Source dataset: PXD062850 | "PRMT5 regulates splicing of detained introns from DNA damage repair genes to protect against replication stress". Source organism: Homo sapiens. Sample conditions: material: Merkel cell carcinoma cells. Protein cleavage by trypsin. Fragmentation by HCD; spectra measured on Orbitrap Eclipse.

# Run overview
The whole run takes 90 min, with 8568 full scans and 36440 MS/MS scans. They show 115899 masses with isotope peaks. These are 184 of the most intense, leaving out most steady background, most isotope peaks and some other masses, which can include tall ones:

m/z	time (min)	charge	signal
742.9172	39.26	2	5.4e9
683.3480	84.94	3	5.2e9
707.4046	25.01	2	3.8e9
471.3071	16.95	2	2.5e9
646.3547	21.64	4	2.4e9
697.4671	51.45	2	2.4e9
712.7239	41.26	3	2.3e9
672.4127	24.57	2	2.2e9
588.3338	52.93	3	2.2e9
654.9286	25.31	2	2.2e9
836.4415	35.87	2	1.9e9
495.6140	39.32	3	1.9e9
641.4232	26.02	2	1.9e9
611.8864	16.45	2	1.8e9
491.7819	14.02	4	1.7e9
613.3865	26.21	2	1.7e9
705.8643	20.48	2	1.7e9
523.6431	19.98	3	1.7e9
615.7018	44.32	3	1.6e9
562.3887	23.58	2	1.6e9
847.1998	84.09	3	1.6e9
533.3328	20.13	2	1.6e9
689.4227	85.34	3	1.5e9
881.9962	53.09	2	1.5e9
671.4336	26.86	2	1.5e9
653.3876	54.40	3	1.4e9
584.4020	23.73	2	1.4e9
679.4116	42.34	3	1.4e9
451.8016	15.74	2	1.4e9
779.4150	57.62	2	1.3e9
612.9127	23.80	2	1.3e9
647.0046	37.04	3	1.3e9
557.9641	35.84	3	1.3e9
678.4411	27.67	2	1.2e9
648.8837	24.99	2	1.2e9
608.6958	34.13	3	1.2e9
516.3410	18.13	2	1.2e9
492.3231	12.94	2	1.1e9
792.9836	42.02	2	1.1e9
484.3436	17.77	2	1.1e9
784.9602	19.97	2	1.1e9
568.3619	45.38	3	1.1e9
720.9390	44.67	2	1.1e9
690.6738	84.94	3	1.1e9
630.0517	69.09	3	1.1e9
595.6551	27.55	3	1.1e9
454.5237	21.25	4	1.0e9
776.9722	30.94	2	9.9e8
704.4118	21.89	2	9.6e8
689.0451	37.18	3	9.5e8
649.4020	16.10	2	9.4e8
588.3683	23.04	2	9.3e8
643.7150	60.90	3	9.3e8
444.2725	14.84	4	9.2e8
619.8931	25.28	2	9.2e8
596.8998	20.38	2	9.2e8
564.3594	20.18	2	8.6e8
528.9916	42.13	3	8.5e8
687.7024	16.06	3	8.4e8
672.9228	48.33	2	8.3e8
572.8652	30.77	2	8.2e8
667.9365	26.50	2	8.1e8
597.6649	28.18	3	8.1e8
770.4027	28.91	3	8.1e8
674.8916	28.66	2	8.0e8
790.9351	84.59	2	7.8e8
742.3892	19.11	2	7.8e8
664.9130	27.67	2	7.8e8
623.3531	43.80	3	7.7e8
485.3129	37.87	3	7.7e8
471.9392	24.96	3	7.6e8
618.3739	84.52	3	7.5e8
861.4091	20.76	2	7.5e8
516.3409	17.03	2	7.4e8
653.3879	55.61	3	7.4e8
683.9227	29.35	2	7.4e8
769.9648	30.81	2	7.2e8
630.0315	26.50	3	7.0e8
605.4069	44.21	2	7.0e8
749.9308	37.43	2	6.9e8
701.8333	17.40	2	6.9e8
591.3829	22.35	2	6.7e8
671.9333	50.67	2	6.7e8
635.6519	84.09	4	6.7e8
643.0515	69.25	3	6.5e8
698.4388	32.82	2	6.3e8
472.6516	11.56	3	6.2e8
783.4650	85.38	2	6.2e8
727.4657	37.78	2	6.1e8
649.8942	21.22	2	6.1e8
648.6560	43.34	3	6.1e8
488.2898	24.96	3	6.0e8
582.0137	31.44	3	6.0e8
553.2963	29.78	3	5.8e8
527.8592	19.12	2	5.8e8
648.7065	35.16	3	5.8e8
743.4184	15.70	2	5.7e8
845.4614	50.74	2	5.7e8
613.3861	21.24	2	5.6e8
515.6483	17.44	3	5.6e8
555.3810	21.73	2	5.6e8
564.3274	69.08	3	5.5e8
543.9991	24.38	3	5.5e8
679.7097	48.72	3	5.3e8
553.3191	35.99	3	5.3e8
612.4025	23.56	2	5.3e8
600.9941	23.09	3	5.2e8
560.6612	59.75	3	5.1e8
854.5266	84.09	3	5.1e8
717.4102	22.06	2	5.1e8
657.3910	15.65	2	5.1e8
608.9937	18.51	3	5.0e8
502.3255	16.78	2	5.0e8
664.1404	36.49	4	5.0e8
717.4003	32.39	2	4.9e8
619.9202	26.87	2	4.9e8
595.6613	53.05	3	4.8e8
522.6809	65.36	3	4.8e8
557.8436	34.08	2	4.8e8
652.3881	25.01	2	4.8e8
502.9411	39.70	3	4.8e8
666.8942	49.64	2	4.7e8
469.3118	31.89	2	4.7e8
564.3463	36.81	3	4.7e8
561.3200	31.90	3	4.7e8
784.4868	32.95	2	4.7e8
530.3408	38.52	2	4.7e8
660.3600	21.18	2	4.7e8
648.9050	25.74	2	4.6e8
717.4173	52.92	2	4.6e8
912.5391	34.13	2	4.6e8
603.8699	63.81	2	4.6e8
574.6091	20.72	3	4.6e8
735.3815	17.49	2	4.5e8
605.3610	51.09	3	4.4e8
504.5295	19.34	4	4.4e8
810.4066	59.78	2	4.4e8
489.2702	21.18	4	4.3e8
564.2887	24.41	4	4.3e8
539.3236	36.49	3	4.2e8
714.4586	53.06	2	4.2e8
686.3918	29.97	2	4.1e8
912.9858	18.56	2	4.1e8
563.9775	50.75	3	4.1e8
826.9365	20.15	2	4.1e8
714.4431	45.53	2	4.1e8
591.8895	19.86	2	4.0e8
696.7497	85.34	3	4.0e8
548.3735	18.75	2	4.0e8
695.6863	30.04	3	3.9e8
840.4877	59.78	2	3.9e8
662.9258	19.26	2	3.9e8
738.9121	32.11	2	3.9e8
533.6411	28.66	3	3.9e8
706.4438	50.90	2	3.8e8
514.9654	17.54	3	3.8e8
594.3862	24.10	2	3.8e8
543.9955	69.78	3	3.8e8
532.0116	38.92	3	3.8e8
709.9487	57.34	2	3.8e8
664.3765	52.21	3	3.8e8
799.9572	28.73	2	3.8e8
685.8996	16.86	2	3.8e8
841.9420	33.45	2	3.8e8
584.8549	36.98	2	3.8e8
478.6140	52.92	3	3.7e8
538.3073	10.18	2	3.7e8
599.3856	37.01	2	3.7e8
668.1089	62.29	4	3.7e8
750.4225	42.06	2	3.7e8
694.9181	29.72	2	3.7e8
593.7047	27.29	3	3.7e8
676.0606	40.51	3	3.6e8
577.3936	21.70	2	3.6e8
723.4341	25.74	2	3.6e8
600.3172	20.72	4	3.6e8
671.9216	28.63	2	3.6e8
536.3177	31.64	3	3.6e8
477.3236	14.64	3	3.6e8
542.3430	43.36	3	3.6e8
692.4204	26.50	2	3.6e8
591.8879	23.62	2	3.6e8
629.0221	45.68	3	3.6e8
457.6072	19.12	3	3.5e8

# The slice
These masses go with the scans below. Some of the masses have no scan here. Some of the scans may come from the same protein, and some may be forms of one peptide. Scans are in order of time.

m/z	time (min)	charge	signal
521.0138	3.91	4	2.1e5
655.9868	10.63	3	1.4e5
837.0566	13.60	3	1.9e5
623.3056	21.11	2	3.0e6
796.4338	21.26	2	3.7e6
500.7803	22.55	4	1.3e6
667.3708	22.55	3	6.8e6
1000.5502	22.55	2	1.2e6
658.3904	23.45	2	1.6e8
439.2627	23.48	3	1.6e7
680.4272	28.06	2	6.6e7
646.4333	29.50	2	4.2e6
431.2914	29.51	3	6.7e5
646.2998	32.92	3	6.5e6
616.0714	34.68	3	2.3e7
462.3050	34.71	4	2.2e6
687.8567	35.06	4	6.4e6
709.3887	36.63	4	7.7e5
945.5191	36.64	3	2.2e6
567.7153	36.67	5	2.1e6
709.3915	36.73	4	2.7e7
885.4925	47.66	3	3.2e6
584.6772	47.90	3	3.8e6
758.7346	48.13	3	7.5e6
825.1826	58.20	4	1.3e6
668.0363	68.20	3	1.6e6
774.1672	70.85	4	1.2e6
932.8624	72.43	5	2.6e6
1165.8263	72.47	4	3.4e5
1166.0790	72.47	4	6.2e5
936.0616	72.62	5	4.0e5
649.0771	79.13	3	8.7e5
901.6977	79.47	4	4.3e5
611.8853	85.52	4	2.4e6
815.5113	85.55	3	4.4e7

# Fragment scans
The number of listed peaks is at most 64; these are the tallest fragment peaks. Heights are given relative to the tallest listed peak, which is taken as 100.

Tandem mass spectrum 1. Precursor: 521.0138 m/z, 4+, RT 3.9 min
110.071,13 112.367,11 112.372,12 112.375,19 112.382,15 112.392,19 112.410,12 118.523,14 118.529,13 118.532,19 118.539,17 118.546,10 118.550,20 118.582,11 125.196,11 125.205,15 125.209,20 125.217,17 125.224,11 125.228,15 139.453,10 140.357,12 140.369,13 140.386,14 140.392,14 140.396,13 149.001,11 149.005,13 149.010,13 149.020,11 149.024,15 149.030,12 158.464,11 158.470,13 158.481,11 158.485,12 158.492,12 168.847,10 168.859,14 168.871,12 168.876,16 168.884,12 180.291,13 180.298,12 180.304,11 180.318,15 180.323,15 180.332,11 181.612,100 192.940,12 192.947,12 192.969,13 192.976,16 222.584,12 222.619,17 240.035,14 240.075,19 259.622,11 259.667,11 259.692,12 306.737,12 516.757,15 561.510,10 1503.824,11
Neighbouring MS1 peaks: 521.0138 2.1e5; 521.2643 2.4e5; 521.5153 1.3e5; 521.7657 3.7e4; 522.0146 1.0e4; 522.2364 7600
Annotation: none
Possible sequences: unidentified

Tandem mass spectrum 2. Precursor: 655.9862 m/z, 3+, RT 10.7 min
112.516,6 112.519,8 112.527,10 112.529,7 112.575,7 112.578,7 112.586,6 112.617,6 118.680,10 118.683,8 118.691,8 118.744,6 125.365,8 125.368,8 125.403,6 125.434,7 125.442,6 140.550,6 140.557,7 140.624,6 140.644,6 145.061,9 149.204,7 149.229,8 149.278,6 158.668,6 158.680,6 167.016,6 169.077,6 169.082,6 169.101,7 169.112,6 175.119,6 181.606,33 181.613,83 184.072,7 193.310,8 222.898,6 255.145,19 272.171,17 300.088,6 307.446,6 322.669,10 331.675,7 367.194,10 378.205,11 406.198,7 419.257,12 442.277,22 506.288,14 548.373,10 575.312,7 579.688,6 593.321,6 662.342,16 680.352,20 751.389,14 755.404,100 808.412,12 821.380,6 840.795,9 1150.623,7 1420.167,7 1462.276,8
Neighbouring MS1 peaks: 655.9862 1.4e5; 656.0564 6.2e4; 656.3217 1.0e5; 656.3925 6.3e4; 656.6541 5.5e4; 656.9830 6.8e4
Annotation: 175.119 y1 +R | 272.171 y2 +P | 442.277 y4 +GL | 755.404 y7 +PSE | 378.205 y7++ | 419.257 b1 +[TMTpro]-N | 506.288 b2 +S | 593.321 b3 +S | 680.352 b4 +S | 751.389 b5 +A | 808.412 b6 +G | 255.145 y2-NH3 | 575.312 b3-H2O | 662.342 b4-H2O
Possible sequences:
#1 [TMTpro]-NSSSAGSGSGDPSEGLPR | confident

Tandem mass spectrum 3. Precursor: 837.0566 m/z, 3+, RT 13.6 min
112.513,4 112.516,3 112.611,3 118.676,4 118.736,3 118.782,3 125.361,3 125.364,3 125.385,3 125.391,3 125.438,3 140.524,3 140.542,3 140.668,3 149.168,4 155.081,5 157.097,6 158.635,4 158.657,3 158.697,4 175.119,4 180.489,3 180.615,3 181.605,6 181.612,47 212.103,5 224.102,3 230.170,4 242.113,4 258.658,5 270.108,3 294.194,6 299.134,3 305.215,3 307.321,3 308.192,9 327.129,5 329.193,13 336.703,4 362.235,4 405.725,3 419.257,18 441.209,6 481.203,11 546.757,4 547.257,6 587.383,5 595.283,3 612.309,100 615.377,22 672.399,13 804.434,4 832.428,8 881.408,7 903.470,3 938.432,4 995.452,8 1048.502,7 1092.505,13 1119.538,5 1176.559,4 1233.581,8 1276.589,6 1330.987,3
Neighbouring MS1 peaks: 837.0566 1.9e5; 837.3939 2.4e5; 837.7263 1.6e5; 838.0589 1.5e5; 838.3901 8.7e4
Annotation: 175.119 y1 +R | 329.193 y3 +GP | 612.309 y6 +PGE | 881.408 y9 +PGD | 441.209 y9++ | 938.432 y10 +G | 995.452 y11 +G | 1092.505 y12 +P | 546.757 y12++ | 1276.589 y14 +PS | 362.235 b1 +[TMTpro]-G | 419.257 b2 +G | 615.377 b4 +PV | 672.399 b5 +G | 832.428 b6 +C[Carbamidomethyl] | 1048.502 b8 +SE | 1119.538 b9 +A | 1176.559 b10 +G | 1233.581 b11 +G | 595.283 y6-NH3 | 587.383 a4 | 804.434 a6 | 155.081 GP internal | 157.097 VG internal | 212.103 GGP internal | 224.102 GPS-H2O internal | 242.113 GPS internal | 270.108 PGD internal | 299.134 GGPS internal | 327.129 GPGD internal | 481.203 PGGPGD internal | 305.215 intact tag
Possible sequences:
#1 [TMTpro]-GGPVGC[Carbamidomethyl]SEAGGPSPGGPGDPGEGPR | fairly confident

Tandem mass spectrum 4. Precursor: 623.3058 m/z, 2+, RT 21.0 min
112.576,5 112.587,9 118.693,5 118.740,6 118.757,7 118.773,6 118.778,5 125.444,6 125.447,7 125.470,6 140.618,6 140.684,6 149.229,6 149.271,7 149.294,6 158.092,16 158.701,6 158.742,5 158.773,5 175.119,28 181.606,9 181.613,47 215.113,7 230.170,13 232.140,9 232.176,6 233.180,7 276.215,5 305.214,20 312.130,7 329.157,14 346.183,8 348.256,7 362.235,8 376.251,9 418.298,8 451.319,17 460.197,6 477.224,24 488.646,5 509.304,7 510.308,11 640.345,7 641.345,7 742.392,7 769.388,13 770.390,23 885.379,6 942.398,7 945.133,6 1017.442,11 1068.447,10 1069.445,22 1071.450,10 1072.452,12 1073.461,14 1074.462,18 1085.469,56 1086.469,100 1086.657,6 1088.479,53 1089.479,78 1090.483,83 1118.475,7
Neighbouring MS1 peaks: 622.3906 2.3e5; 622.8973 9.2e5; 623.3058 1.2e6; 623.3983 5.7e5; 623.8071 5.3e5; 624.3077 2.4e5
Annotation: 175.119 y1 +R | 232.140 y2 +G | 346.183 y3 +N | 477.224 y4 +M | 362.235 b1 +[TMTpro]-G | 509.304 b2 +F | 640.345 b3 +M | 769.388 b4 +E | 158.092 y1-NH3 | 215.113 y2-NH3 | 329.157 y3-NH3 | 460.197 y4-NH3 | 305.214 intact tag
Possible sequences:
#1 [TMTpro]-GFMEMNGR | confident

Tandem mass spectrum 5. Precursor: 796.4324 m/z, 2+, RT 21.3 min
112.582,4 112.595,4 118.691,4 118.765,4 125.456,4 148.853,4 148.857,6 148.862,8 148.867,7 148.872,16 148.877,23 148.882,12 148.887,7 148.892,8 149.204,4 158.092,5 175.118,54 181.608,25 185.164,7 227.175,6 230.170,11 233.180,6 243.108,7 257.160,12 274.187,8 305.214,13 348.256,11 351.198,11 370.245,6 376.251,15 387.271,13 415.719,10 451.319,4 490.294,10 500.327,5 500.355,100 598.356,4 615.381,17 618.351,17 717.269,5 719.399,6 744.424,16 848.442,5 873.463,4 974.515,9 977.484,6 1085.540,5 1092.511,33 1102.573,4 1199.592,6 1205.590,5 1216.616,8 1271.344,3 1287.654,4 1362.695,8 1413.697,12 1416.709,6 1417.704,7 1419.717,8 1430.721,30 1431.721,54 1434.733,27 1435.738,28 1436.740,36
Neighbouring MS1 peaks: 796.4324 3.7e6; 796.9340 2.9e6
Annotation: 175.118 y1 +R | 274.187 y2 +V | 387.271 y3 +L | 500.355 y4 +I | 615.381 y5 +D | 744.424 y6 +E | 873.463 y7 +E | 974.515 y8 +T | 1102.573 y9 +Q | 1216.616 y10 +N | 376.251 b1 +[TMTpro]-A | 490.294 b2 +N | 618.351 b3 +Q | 719.399 b4 +T | 848.442 b5 +E | 977.484 b6 +E | 1092.511 b7 +D | 1205.590 b8 +I | 158.092 y1-NH3 | 257.160 y2-NH3 | 370.245 y3-NH3 | 598.356 y5-NH3 | 1085.540 y9-NH3 | 1199.592 y10-NH3 | 348.256 a1 | 227.175 IL internal | 243.108 NQ internal | 305.214 intact tag
Possible sequences:
#1 [TMTpro]-ANQTEEDILVR | confident

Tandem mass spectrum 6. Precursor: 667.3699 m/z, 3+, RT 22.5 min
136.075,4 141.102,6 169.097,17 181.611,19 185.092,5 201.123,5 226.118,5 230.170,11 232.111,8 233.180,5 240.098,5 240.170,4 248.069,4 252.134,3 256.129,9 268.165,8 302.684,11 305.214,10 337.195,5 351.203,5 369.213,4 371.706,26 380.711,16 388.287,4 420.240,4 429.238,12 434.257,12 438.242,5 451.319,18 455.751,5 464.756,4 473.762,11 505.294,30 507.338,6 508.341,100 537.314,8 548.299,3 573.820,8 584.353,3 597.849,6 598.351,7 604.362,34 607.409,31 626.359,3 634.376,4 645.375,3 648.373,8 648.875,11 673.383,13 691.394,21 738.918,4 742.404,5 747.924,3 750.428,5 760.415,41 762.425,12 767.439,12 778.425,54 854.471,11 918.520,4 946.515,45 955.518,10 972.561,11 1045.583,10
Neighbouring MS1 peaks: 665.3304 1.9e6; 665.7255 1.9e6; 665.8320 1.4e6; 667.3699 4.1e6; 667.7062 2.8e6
Annotation: 451.319 y1 +K[TMTpro] | 508.341 y2 +G | 607.409 y3 +V | 767.439 y4 +C[Carbamidomethyl] | 854.471 y5 +S | 955.518 y6 +T | 434.257 b1 +[TMTpro]-E | 505.294 b2 +A | 604.362 b3 +V | 691.394 b4 +S | 778.425 b5 +S | 946.515 b7 +PA | 1045.583 b8 +V | 673.383 b4-H2O | 760.415 b5-H2O | 750.428 a5 | 918.520 a7 | 141.102 PA-CO internal | 169.097 PA internal | 185.092 SP internal | 201.123 VT internal | 248.069 SC[Carbamidomethyl] internal | 256.129 SPA internal | 268.165 PAV internal | 369.213 PAVT internal | 305.214 intact tag
Possible sequences:
#1 [TMTpro]-EAVSSPAVTSC[Carbamidomethyl]VGK[TMTpro] | confident

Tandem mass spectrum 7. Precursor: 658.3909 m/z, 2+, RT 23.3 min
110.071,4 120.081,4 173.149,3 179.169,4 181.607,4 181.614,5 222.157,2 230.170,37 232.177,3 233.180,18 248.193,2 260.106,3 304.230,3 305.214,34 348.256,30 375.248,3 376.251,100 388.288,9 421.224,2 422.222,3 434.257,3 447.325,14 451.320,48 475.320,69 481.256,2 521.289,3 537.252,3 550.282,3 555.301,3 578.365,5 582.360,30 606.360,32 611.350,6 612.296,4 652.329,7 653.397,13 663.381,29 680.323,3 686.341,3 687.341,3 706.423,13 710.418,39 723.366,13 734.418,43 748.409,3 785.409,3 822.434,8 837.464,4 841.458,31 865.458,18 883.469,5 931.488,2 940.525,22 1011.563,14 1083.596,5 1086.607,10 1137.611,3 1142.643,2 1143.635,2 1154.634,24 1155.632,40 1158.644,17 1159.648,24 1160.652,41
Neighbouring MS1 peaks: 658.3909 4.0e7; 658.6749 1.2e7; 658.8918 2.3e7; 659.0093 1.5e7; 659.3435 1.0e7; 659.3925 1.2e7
Annotation: 451.320 y1 +K[TMTpro] | 582.360 y2 +M | 653.397 y3 +A | 710.418 y4 +G | 841.458 y5 +M | 940.525 y6 +V | 376.251 b1 +[TMTpro]-A | 475.320 b2 +V | 606.360 b3 +M | 663.381 b4 +G | 734.418 b5 +A | 865.458 b6 +M | 348.256 a1 | 447.325 a2 | 578.365 a3 | 706.423 a5 | 837.464 a6 | 260.106 MGA internal | 305.214 intact tag
Possible sequences:
#1 [TMTpro]-AVMGAMK[TMTpro] | confident

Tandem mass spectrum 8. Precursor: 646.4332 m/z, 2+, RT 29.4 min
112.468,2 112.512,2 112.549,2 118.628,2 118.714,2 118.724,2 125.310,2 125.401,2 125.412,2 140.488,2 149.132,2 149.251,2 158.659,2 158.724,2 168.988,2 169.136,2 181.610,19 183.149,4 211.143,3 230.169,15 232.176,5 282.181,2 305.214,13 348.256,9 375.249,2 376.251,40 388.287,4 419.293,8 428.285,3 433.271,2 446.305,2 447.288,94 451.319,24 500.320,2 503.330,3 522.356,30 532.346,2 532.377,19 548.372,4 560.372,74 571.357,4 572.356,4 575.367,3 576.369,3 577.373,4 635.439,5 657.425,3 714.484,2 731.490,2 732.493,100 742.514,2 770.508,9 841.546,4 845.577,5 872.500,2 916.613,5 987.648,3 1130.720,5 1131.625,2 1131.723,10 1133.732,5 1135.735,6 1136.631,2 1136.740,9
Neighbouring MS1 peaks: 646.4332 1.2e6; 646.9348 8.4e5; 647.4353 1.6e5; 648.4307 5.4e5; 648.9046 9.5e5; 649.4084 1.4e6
Annotation: 451.319 y1 +K[TMTpro] | 522.356 y2 +A | 635.439 y3 +I | 732.493 y4 +P | 845.577 y5 +I | 916.613 y6 +A | 376.251 b1 +[TMTpro]-A | 447.288 b2 +A | 560.372 b3 +I | 657.425 b4 +P | 770.508 b5 +I | 841.546 b6 +A | 714.484 y4-H2O | 348.256 a1 | 419.293 a2 | 532.377 a3 | 742.514 a5 | 183.149 IP-CO internal | 211.143 IP internal | 282.181 AIP internal | 305.214 intact tag
Possible sequences:
#1 [TMTpro]-AAIPIAK[TMTpro] | confident

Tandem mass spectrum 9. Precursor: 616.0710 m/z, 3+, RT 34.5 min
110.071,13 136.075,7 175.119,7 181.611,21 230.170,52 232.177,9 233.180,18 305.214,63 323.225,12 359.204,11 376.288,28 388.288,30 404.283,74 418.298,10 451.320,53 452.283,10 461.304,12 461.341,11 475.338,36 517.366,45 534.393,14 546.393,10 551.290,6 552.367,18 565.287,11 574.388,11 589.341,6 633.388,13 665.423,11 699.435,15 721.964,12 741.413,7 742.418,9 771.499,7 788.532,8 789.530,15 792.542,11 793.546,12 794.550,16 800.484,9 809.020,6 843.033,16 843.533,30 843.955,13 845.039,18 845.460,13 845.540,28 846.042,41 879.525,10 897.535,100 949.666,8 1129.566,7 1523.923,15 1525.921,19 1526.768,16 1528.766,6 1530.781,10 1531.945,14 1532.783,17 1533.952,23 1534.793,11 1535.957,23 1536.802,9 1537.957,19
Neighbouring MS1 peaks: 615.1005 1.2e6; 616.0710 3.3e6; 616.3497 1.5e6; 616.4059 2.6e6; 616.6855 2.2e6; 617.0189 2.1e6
Annotation: 451.320 y1 +K[TMTpro] | 552.367 y2 +T | 699.435 y3 +F | 800.484 y4 +T | 897.535 y5 +P | 665.423 y6++ +K[TMTpro] | 721.964 y7++ +L | 404.283 b1 +[TMTpro]-V | 517.366 b2 +L | 949.666 b3 +K[TMTpro] | 475.338 b3++ | 574.388 b5++ +PT | 879.525 y5-H2O | 376.288 a1 | 305.214 intact tag
Possible sequences:
#1 [TMTpro]-VLK[TMTpro]PTFTK[TMTpro] | confident

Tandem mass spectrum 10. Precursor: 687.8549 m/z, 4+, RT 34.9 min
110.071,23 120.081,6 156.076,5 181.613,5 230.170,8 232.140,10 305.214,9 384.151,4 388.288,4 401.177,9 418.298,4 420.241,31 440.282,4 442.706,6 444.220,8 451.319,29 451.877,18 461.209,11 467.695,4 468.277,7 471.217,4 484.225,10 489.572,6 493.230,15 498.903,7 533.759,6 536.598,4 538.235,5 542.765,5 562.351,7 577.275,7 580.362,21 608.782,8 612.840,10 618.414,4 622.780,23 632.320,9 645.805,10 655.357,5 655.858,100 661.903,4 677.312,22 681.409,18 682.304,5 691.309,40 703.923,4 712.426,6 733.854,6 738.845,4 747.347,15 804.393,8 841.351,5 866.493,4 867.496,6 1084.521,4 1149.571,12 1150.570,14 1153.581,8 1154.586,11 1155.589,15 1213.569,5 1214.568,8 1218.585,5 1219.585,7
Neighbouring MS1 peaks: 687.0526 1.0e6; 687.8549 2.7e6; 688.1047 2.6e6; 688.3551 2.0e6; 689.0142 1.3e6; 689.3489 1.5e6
Annotation: 451.319 y1 +K[TMTpro] | 580.362 y2 +E | 681.409 y3 +T | 420.241 b1 +[TMTpro]-D | 632.320 b3 +PD | 747.347 b4 +D | 442.706 b5++ +H | 493.230 b6++ +T | 1084.521 b7 +V | 542.765 b7++ | 622.780 b8++ +C[Carbamidomethyl] | 691.309 b9++ +H | 461.209 b9+++ | 498.903 b10+++ +L | 804.393 b11++ +L | 536.598 b11+++ | 562.351 y2-H2O | 484.225 b6-H2O++ | 533.759 b7-H2O++ | 682.304 b9-H2O++ | 738.845 b10-H2O++ | 110.071 imm H | 120.081 imm F | 305.214 intact tag
Possible sequences:
#1 [TMTpro]-DPDDHTVC[Carbamidomethyl]HLLFANQTEK[TMTpro] | confident

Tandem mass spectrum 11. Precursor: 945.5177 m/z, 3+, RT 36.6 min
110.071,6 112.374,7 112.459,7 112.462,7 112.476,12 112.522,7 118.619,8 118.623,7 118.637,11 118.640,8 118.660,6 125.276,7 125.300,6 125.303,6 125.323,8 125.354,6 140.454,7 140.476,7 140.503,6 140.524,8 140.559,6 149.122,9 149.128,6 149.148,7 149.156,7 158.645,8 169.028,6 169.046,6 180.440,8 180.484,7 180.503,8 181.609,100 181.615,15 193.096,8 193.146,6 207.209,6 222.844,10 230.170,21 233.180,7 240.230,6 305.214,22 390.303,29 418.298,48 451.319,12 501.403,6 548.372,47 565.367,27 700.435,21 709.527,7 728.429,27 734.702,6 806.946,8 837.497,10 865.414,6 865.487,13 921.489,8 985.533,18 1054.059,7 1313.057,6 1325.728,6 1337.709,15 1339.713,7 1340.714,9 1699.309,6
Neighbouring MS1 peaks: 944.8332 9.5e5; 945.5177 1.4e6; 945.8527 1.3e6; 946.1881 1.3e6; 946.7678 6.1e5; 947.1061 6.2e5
Annotation: 451.319 y1 +K[TMTpro] | 548.372 y2 +P | 1054.059 y17++ | 418.298 b1 +[TMTpro]-L | 565.367 b2 +F | 728.429 b3 +Y | 865.487 b4 +H | 985.533 b15++ | 806.946 b12-NH3++ | 390.303 a1 | 700.435 a3 | 837.497 a4 | 110.071 imm H | 305.214 intact tag
Possible sequences:
#1 [TMTpro]-LFYHGPGNLGIRPDQTSEPK[TMTpro] | fairly confident

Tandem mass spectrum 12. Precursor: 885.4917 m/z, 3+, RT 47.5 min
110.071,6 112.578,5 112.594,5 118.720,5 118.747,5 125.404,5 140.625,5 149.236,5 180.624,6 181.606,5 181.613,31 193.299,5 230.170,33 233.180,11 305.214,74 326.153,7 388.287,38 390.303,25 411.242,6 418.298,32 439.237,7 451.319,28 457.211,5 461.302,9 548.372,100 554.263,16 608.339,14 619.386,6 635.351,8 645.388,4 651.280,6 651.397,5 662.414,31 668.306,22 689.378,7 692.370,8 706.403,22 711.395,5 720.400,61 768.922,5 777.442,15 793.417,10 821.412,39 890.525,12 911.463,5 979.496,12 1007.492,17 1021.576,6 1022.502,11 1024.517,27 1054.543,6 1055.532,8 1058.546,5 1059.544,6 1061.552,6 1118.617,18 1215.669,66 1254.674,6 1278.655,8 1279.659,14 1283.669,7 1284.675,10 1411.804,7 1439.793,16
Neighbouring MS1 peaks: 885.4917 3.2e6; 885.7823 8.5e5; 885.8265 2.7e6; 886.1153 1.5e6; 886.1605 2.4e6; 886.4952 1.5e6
Annotation: 451.319 y1 +K[TMTpro] | 548.372 y2 +P | 662.414 y3 +N | 777.442 y4 +D | 890.525 y5 +I | 1118.617 y7 +PM | 1215.669 y8 +P | 608.339 y8++ | 418.298 b1 +[TMTpro]-I | 635.351 b3 +GC[Carbamidomethyl] | 692.370 b4 +G | 821.412 b5 +E | 1007.492 b6 +W | 1439.793 b7 +K[TMTpro] | 720.400 b7++ | 768.922 b8++ +P | 645.388 y3-NH3 | 711.395 b7-H2O++ | 390.303 a1 | 793.417 a5 | 979.496 a6 | 1411.804 a7 | 326.153 PPM internal | 439.237 PPMI internal | 457.211 PMID internal | 554.263 PPMID internal | 619.386 WK[TMTpro] internal | 668.306 PPMIDN internal | 305.214 intact tag
Possible sequences:
#1 [TMTpro]-IGC[Carbamidomethyl]GEWK[TMTpro]PPMIDNPK[TMTpro] | confident

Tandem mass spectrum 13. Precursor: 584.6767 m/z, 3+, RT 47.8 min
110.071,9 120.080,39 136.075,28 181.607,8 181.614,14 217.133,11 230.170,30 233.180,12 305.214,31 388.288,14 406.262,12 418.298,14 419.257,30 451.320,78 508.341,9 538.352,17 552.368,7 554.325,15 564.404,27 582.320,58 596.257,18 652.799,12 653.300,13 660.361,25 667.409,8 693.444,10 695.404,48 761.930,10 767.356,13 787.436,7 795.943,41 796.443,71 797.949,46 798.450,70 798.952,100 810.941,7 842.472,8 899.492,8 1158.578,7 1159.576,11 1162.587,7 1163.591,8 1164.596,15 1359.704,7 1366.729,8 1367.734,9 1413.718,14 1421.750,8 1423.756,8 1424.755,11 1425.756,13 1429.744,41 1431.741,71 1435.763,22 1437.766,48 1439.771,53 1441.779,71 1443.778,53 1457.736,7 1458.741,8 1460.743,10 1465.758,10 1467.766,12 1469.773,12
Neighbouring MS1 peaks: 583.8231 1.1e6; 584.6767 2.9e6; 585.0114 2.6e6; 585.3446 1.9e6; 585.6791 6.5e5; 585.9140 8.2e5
Annotation: none
Possible sequences: no reliable match

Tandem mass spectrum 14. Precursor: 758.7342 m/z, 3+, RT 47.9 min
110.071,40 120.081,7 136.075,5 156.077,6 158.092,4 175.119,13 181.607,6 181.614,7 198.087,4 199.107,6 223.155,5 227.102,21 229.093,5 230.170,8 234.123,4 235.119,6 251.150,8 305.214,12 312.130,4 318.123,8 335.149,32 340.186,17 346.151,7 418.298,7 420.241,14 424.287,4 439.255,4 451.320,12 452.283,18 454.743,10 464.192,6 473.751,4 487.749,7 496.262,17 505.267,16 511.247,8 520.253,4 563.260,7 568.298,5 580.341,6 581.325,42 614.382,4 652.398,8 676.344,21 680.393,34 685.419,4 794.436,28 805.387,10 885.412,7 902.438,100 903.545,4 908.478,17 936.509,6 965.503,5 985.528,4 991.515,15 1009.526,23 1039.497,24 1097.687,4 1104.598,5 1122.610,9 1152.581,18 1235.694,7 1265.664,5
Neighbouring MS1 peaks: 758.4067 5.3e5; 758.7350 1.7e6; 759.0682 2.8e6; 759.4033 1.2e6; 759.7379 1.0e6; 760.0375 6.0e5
Annotation: 175.119 y1 +R | 335.149 y2 +C[Carbamidomethyl] | 464.192 y3 +E | 563.260 y4 +V | 676.344 y5 +I | 805.387 y6 +E | 902.438 y7 +P | 1039.497 y8 +H | 520.253 y8++ | 1152.581 y9 +L | 1265.664 y10 +I | 452.283 b1 +[TMTpro]-F | 581.325 b2 +E | 680.393 b3 +V | 794.436 b4 +N | 908.478 b5 +N | 1009.526 b6 +T | 1122.610 b7 +I | 1235.694 b8 +L | 158.092 y1-NH3 | 318.123 y2-NH3 | 885.412 y7-NH3 | 511.247 y8-H2O++ | 991.515 b6-H2O | 1104.598 b7-H2O | 424.287 a1 | 652.398 a3 | 199.107 PE-CO internal | 223.155 LH-CO internal | 227.102 PE internal | 229.093 NN internal | 235.119 HP internal | 251.150 LH internal | 340.186 PEI internal | 439.255 PEIV internal | 568.298 PEIVE internal | 110.071 imm H | 120.081 imm F | 305.214 intact tag
Possible sequences:
#1 [TMTpro]-FEVNNTILHPEIVEC[Carbamidomethyl]R | confident

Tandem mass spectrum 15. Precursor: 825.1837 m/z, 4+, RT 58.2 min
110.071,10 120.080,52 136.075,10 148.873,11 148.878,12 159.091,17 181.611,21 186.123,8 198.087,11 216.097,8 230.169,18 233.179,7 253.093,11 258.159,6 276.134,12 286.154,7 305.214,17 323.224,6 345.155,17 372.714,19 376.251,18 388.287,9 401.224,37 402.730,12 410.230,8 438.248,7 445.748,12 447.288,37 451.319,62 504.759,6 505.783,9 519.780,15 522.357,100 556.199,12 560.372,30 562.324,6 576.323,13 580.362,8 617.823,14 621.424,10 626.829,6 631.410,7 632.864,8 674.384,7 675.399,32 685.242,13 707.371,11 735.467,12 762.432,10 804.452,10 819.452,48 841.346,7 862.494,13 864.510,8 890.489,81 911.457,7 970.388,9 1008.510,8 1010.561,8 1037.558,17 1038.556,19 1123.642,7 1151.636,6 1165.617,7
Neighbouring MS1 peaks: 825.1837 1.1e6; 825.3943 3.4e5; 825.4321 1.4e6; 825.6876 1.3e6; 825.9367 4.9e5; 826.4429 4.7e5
Annotation: 451.319 y1 +K[TMTpro] | 522.357 y2 +A | 621.424 y3 +V | 735.467 y4 +N | 864.510 y5 +E | 376.251 b1 +[TMTpro]-A | 447.288 b2 +A | 560.372 b3 +L | 675.399 b4 +D | 762.432 b5 +S | 819.452 b6 +G | 890.489 b7 +A | 1037.558 b8 +F | 1165.617 b9 +Q | 862.494 a7 | 198.087 QS-H2O internal | 216.097 QS internal | 253.093 DH internal | 258.159 VW-CO internal | 276.134 FQ internal | 286.154 VW internal | 110.071 imm H | 120.080 imm F | 159.091 imm W | 305.214 intact tag | 1038.556 b8 isotope
Possible sequences:
#1 [TMTpro]-AALDSGAFQSVWVSTDHDEIENVAK[TMTpro] | fairly confident

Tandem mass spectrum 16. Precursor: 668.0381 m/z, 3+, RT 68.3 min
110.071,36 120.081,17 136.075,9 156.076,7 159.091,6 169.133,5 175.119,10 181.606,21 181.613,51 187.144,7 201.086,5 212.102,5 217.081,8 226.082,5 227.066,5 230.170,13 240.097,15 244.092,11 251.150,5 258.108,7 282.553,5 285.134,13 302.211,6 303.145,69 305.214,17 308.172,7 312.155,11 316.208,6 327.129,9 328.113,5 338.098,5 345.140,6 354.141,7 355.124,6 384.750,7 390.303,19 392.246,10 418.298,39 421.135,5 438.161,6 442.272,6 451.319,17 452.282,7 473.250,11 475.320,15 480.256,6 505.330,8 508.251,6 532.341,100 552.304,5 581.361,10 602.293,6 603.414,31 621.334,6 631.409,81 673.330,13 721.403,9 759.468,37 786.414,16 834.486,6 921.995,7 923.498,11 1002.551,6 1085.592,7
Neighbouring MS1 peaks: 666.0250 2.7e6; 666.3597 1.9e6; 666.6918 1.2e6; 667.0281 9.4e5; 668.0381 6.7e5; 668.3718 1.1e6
Annotation: 303.145 y2 +HF | 473.250 y4 +GL | 602.293 y5 +E | 673.330 y6 +A | 786.414 y7 +L | 418.298 b1 +[TMTpro]-I | 475.320 b2 +G | 532.341 b3 +G | 631.409 b4 +V | 759.468 b5 +Q | 1002.551 b7 +QD | 285.134 y2-H2O | 1085.592 b8-H2O | 390.303 a1 | 603.414 a4 | 201.086 AE internal | 217.081 DT internal | 240.097 AEG-H2O internal | 244.092 QD internal | 251.150 LH internal | 258.108 AEG internal | 308.172 GLH internal | 327.129 QDT-H2O internal | 345.140 QDT internal | 110.071 imm H | 120.081 imm F | 305.214 intact tag
Possible sequences:
#1 [TMTpro]-IGGVQQDTILAEGLHF | confident

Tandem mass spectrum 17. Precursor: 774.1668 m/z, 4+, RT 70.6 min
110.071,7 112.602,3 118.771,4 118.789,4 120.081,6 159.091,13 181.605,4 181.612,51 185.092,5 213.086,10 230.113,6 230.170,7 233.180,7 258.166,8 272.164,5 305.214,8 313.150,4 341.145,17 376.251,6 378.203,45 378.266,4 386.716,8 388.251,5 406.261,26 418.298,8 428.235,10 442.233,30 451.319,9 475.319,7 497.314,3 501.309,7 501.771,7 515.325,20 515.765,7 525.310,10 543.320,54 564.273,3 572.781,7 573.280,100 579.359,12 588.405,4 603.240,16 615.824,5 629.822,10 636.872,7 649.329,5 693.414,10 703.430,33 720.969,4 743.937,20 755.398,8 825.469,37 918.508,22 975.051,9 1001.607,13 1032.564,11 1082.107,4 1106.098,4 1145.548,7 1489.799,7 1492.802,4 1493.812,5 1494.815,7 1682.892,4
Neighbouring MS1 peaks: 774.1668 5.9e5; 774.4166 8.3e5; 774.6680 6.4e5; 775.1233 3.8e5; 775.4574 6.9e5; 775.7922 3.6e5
Annotation: 451.319 y1 +K[TMTpro] | 1001.607 y6 | 501.309 y6++ | 579.359 y7++ +R | 636.872 y8++ +D | 693.414 y9++ +L | 743.937 y10++ +T | 825.469 y11++ +Y | 918.508 y12++ +W | 975.051 y13++ +L | 1032.564 y14++ +N[Deamidated] | 1106.098 y15++ +F | 406.261 b1 +[TMTpro]-T | 543.320 b2 +H | 272.164 b2++ | 755.398 b4 +PD | 378.203 b4++ | 442.233 b5++ +Q | 515.765 b6++ +F | 1145.548 b7 +N[Deamidated] | 573.280 b7++ | 629.822 b8++ +L | 525.310 b2-H2O | 564.273 b7-H2O++ | 378.266 a1 | 515.325 a2 | 185.092 PD-CO internal | 213.086 PD internal | 341.145 PDQ internal | 603.240 PDQFN[Deamidated] internal | 110.071 imm H | 120.081 imm F | 159.091 imm W | 305.214 intact tag
Possible sequences:
#1 [TMTpro]-THPDQFN[Deamidated]LWYTLDRPPIGWK[TMTpro] | confident

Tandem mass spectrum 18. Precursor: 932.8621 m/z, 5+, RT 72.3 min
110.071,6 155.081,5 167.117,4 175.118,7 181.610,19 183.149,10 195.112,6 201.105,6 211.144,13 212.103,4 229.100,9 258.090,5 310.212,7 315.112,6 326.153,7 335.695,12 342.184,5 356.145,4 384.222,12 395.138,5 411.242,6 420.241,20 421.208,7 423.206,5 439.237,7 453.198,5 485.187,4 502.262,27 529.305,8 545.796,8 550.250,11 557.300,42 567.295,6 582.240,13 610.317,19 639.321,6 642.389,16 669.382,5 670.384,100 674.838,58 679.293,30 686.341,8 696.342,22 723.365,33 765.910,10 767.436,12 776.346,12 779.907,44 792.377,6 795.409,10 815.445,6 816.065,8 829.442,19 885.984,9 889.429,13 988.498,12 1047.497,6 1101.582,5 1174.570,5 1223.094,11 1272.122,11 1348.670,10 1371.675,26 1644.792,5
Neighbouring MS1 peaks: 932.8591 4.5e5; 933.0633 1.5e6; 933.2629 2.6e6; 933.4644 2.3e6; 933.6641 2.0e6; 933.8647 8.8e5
Annotation: 175.118 y1 +R | 502.262 y4 +PTE | 639.321 y5 +H | 696.342 y6 +G | 795.409 y7 +V | 1047.497 y9 +DH | 1371.675 y12 +PNL | 686.341 y12++ | 1644.792 y14 +C[Carbamidomethyl]L | 1174.570 y20++ | 1223.094 y21++ +P | 420.241 b1 +[TMTpro]-D | 557.300 b2 +H | 670.384 b3 +L | 335.695 b3++ | 767.436 b4 +P | 384.222 b4++ | 545.796 b7++ +PPE | 610.317 b8++ +E | 1348.670 b9 +E | 674.838 b9++ | 723.365 b10++ +P | 779.907 b11++ +L | 829.442 b12++ +V | 885.984 b13++ +L | 529.305 a2 | 642.389 a3 | 155.081 GP internal | 167.117 PP-CO internal | 183.149 LP-CO internal | 195.112 PP internal | 201.105 PM-CO internal | 211.144 LP internal | 212.103 PN internal | 229.100 PM internal | 310.212 PLV internal | 315.112 C[Carbamidomethyl]GP internal | 326.153 PPM internal | 342.184 PMI internal | 356.145 PEE internal | 395.138 YAC[Carbamidomethyl] internal | 421.208 PPPE internal | 423.206 PPPM internal | 439.237 PPMI internal | 453.198 PPEE internal | 485.187 PEEE internal | 550.250 PPPEE internal | 567.295 PPMIQ internal | 582.240 PPEEE internal | 679.293 PPPEEE internal | 110.071 imm H
Possible sequences:
#1 [TMTpro]-DHLPPPEEEPLVLMC[Carbamidomethyl]GPPPMIQYAC[Carbamidomethyl]LPNLDHVGHPTER | confident

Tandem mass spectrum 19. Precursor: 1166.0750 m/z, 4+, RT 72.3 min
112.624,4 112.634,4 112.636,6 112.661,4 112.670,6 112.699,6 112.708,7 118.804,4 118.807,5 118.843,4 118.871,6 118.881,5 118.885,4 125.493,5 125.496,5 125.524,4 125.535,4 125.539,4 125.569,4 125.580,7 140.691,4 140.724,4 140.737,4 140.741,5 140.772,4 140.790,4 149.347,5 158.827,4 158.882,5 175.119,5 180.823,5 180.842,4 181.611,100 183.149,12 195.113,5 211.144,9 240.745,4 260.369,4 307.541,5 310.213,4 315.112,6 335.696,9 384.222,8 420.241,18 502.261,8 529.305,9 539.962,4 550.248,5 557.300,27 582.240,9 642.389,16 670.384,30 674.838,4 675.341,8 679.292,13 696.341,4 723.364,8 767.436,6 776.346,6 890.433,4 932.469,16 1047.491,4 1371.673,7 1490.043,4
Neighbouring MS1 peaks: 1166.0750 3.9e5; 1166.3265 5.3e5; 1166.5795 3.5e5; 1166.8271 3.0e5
Annotation: 175.119 y1 +R | 502.261 y4 +PTE | 696.341 y6 +GH | 932.469 y8 +HV | 1047.491 y9 +D | 1371.673 y12 +PNL | 420.241 b1 +[TMTpro]-D | 557.300 b2 +H | 670.384 b3 +L | 335.696 b3++ | 767.436 b4 +P | 384.222 b4++ | 674.838 b9++ | 723.364 b10++ +P | 529.305 a2 | 642.389 a3 | 310.213 PLV internal | 315.112 C[Carbamidomethyl]GP internal | 550.248 PPPEE internal | 582.240 PPEEE internal | 679.292 PPPEEE internal | 675.341 b9++ isotope
Possible sequences:
#1 [TMTpro]-DHLPPPEEEPLVLMC[Carbamidomethyl]GPPPMIQYAC[Carbamidomethyl]LPNLDHVGHPTER picked at isotope +1 | fairly confident

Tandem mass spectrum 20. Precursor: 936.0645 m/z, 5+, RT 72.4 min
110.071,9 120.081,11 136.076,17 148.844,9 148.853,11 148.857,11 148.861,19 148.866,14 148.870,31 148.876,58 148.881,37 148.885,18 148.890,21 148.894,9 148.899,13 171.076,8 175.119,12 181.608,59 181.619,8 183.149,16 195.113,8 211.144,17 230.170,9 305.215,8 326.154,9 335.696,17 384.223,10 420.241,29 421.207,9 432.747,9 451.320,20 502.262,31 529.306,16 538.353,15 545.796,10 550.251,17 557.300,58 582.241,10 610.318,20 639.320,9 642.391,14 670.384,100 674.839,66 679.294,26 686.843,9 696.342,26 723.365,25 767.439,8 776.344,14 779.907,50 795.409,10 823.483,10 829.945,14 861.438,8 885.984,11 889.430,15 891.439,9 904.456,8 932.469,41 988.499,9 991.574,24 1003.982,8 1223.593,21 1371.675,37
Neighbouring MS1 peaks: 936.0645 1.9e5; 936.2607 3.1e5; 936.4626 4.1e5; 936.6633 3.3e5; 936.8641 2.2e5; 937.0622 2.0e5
Annotation: 175.119 y1 +R | 502.262 y4 +PTE | 639.320 y5 +H | 696.342 y6 +G | 795.409 y7 +V | 932.469 y8 +H | 1371.675 y12 | 1003.982 y17++ | 420.241 b1 +[TMTpro]-D | 557.300 b2 +H | 670.384 b3 +L | 335.696 b3++ | 767.439 b4 +P | 384.223 b4++ | 432.747 b5++ +P | 545.796 b7++ +PE | 610.318 b8++ +E | 674.839 b9++ +E | 723.365 b10++ +P | 779.907 b11++ +L | 885.984 b13++ +VL | 529.306 a2 | 642.391 a3 | 183.149 LP-CO internal | 195.113 PP internal | 211.144 LP internal | 326.154 PPM internal | 421.207 PPPE internal | 550.251 PPPEE internal | 582.241 PPEEE internal | 679.294 PPPEEE internal | 110.071 imm H | 136.076 imm Y | 305.215 intact tag
Possible sequences:
#1 [TMTpro]-DHLPPPEEEPLVLM[Oxidation]C[Carbamidomethyl]GPPPMIQYAC[Carbamidomethyl]LPNLDHVGHPTER | tentative
#2 [TMTpro]-DHLPPPEEEPLVLMC[Carbamidomethyl]GPPPM[Oxidation]IQYAC[Carbamidomethyl]LPNLDHVGHPTER | tentative
Positional isomers that this scan does not fully resolve.

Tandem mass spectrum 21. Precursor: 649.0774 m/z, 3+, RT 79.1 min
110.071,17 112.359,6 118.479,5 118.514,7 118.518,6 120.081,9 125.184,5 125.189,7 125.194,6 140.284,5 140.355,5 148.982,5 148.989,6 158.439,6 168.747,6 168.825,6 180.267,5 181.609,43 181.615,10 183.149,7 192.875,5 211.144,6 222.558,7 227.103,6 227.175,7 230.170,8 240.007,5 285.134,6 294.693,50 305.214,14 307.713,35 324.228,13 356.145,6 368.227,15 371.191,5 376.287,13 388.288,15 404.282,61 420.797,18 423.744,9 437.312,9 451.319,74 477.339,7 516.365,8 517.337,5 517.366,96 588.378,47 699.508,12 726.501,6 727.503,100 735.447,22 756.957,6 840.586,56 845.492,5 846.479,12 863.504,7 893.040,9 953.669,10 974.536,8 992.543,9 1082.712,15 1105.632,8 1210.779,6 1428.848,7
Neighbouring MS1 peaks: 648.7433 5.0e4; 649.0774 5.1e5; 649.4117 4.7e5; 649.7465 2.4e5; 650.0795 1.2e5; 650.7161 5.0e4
Annotation: 451.319 y1 +K[TMTpro] | 588.378 y2 +H | 294.693 y2++ | 735.447 y3 +F | 368.227 y3++ | 863.504 y4 +Q | 992.543 y5 +E | 1105.632 y6 +L | 1428.848 y9 +PLL | 404.282 b1 +[TMTpro]-V | 517.366 b2 +L | 727.503 b4 +PL | 840.586 b5 +L | 953.669 b6 +L | 1082.712 b7 +E | 1210.779 b8 +Q | 845.492 y4-H2O | 846.479 y4-NH3 | 423.744 y4-NH3++ | 974.536 y5-H2O | 376.287 a1 | 699.508 a4 | 183.149 LP-CO internal | 211.144 LP internal | 227.175 LL internal | 285.134 FH internal | 324.228 LPL internal | 371.191 LEQ internal | 437.312 LPLL internal | 110.071 imm H | 120.081 imm F | 305.214 intact tag
Possible sequences:
#1 [TMTpro]-VLPLLLEQFHK[TMTpro] | confident

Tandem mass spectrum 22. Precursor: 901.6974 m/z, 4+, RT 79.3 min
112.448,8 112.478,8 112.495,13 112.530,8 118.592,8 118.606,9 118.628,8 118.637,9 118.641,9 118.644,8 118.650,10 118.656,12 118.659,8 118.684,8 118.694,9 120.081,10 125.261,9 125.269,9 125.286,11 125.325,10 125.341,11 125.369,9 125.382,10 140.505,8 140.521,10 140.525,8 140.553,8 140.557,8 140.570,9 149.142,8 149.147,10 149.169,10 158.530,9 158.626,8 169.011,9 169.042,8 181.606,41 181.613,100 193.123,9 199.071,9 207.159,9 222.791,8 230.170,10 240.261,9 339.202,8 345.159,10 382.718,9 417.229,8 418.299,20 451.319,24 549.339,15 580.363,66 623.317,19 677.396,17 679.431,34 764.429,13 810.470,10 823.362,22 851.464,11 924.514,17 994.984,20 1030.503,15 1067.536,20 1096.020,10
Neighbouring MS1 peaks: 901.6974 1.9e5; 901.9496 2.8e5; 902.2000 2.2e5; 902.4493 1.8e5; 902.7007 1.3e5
Annotation: none
Possible sequences: unassigned

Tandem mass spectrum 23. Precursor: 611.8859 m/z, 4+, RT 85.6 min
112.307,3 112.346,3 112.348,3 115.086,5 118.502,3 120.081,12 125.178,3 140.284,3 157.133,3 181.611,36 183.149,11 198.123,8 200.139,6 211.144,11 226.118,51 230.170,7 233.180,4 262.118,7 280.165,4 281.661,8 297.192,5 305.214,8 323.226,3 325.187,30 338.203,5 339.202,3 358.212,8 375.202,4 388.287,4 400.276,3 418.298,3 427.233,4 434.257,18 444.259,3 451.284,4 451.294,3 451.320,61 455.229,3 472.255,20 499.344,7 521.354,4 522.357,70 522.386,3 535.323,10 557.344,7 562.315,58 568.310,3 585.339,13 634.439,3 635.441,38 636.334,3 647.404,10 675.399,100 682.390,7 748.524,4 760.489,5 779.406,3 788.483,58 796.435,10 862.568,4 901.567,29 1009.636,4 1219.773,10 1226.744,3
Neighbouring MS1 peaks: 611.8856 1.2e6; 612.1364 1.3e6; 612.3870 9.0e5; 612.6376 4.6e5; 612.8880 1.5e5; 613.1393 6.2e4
Annotation: 451.320 y1 +K[TMTpro] | 522.357 y2 +A | 635.441 y3 +L | 748.524 y4 +I | 862.568 y5 +N | 1009.636 y6 +F | 1219.773 y8 +PL | 434.257 b1 +[TMTpro]-E | 562.315 b2 +Q | 675.399 b3 +L | 788.483 b4 +I | 901.567 b5 +I | 647.404 a3 | 760.489 a4 | 183.149 IP-CO internal | 198.123 PQ-CO internal | 211.144 IP internal | 226.118 PQ internal | 262.118 FN internal | 325.187 PQV internal | 339.202 IPQ internal | 358.212 PLF internal | 375.202 LFN internal | 472.255 PLFN internal | 535.323 PQVPL internal | 585.339 PLFNI internal | 682.390 PQVPLF internal | 120.081 imm F | 305.214 intact tag
Possible sequences:
#1 [TMTpro]-EQLIIPQVPLFNILAK[TMTpro] | confident

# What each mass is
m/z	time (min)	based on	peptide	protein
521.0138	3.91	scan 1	unlabelled	-
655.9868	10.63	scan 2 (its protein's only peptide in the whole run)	[TMTpro]-NSSSAGSGSGDPSEGLPR	DCAF11 (rests on one peptide)
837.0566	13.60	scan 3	[TMTpro]-GGPVGC[Carbamidomethyl]SEAGGPSPGGPGDPGEGPR	ASPHD1
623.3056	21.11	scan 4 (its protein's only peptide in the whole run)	[TMTpro]-GFMEMNGR	AUP1 (rests on one peptide)
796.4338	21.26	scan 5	[TMTpro]-ANQTEEDILVR	CYB5R2
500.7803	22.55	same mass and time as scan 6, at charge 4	[TMTpro]-EAVSSPAVTSC[Carbamidomethyl]VGK[TMTpro]	KLHL24
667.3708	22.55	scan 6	[TMTpro]-EAVSSPAVTSC[Carbamidomethyl]VGK[TMTpro]	KLHL24
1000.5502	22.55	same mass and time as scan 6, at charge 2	[TMTpro]-EAVSSPAVTSC[Carbamidomethyl]VGK[TMTpro]	KLHL24
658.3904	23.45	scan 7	[TMTpro]-AVMGAMK[TMTpro]	PEPD
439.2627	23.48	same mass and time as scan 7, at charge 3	[TMTpro]-AVMGAMK[TMTpro]	PEPD
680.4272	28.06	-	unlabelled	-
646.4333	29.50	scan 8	[TMTpro]-AAIPIAK[TMTpro]	KLHL24
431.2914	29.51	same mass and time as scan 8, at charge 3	[TMTpro]-AAIPIAK[TMTpro]	KLHL24
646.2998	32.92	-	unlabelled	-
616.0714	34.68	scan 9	[TMTpro]-VLK[TMTpro]PTFTK[TMTpro]	USP39
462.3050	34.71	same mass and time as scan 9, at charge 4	[TMTpro]-VLK[TMTpro]PTFTK[TMTpro]	USP39
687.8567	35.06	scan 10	[TMTpro]-DPDDHTVC[Carbamidomethyl]HLLFANQTEK[TMTpro]	CYB5R3
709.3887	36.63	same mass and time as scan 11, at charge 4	[TMTpro]-LFYHGPGNLGIRPDQTSEPK[TMTpro]	CYB5R2
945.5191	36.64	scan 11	[TMTpro]-LFYHGPGNLGIRPDQTSEPK[TMTpro]	CYB5R2
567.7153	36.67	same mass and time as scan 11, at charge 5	[TMTpro]-LFYHGPGNLGIRPDQTSEPK[TMTpro]	CYB5R2
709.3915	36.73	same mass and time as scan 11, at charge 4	[TMTpro]-LFYHGPGNLGIRPDQTSEPK[TMTpro]	CYB5R2
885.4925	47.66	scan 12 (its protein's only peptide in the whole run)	[TMTpro]-IGC[Carbamidomethyl]GEWK[TMTpro]PPMIDNPK[TMTpro]	CLGN (rests on one peptide)
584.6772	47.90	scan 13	unlabelled	-
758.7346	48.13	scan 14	[TMTpro]-FEVNNTILHPEIVEC[Carbamidomethyl]R	PEPD
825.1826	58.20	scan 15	[TMTpro]-AALDSGAFQSVWVSTDHDEIENVAK[TMTpro]	CMAS
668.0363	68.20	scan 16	[TMTpro]-IGGVQQDTILAEGLHF	PHB2
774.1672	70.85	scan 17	[TMTpro]-THPDQFN[Deamidated]LWYTLDRPPIGWK[TMTpro]	CYB5R2
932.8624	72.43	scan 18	[TMTpro]-DHLPPPEEEPLVLMC[Carbamidomethyl]GPPPMIQYAC[Carbamidomethyl]LPNLDHVGHPTER	CYB5R3
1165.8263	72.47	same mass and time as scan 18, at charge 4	[TMTpro]-DHLPPPEEEPLVLMC[Carbamidomethyl]GPPPMIQYAC[Carbamidomethyl]LPNLDHVGHPTER	CYB5R3
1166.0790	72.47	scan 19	[TMTpro]-DHLPPPEEEPLVLMC[Carbamidomethyl]GPPPMIQYAC[Carbamidomethyl]LPNLDHVGHPTER picked at isotope +1	CYB5R3
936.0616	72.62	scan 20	[TMTpro]-DHLPPPEEEPLVLM[Oxidation]C[Carbamidomethyl]GPPPMIQYAC[Carbamidomethyl]LPNLDHVGHPTER (site uncertain)	CYB5R3
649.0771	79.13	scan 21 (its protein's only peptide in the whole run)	[TMTpro]-VLPLLLEQFHK[TMTpro]	MMS19 (rests on one peptide)
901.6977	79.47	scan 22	unlabelled	-
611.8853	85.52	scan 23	[TMTpro]-EQLIIPQVPLFNILAK[TMTpro]	USP39
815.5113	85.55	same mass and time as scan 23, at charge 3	[TMTpro]-EQLIIPQVPLFNILAK[TMTpro]	USP39

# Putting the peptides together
- Scans 5, 11 and 17: 3 peptides of NADH-cytochrome b5 reductase 2 (CYB5R2, Q6BCY4). These scans cover residues 124-143, 184-194 and 203-222 of its 276 residues.
- Scans 6 and 8: 2 peptides of Kelch-like protein 24 (KLHL24, Q6TFL4). These scans cover residues 442-455 and 486-492 of its 600 residues.
- Scans 7 and 14: 2 peptides of Xaa-Pro dipeptidase (PEPD, P12955). These scans cover residues 169-184 and 315-321 of its 493 residues.
- Scans 9 and 23: 2 peptides of Ubiquitin carboxyl-terminal hydrolase 39 (USP39, Q53GS9). These scans cover residues 192-199 and 406-421 of its 565 residues.
- Scans 10, 18, 19 and 20: 2 peptides of NADH-cytochrome b5 reductase 3 (CYB5R3, P00387). These scans cover residues 197-214 and 260-297 of its 301 residues.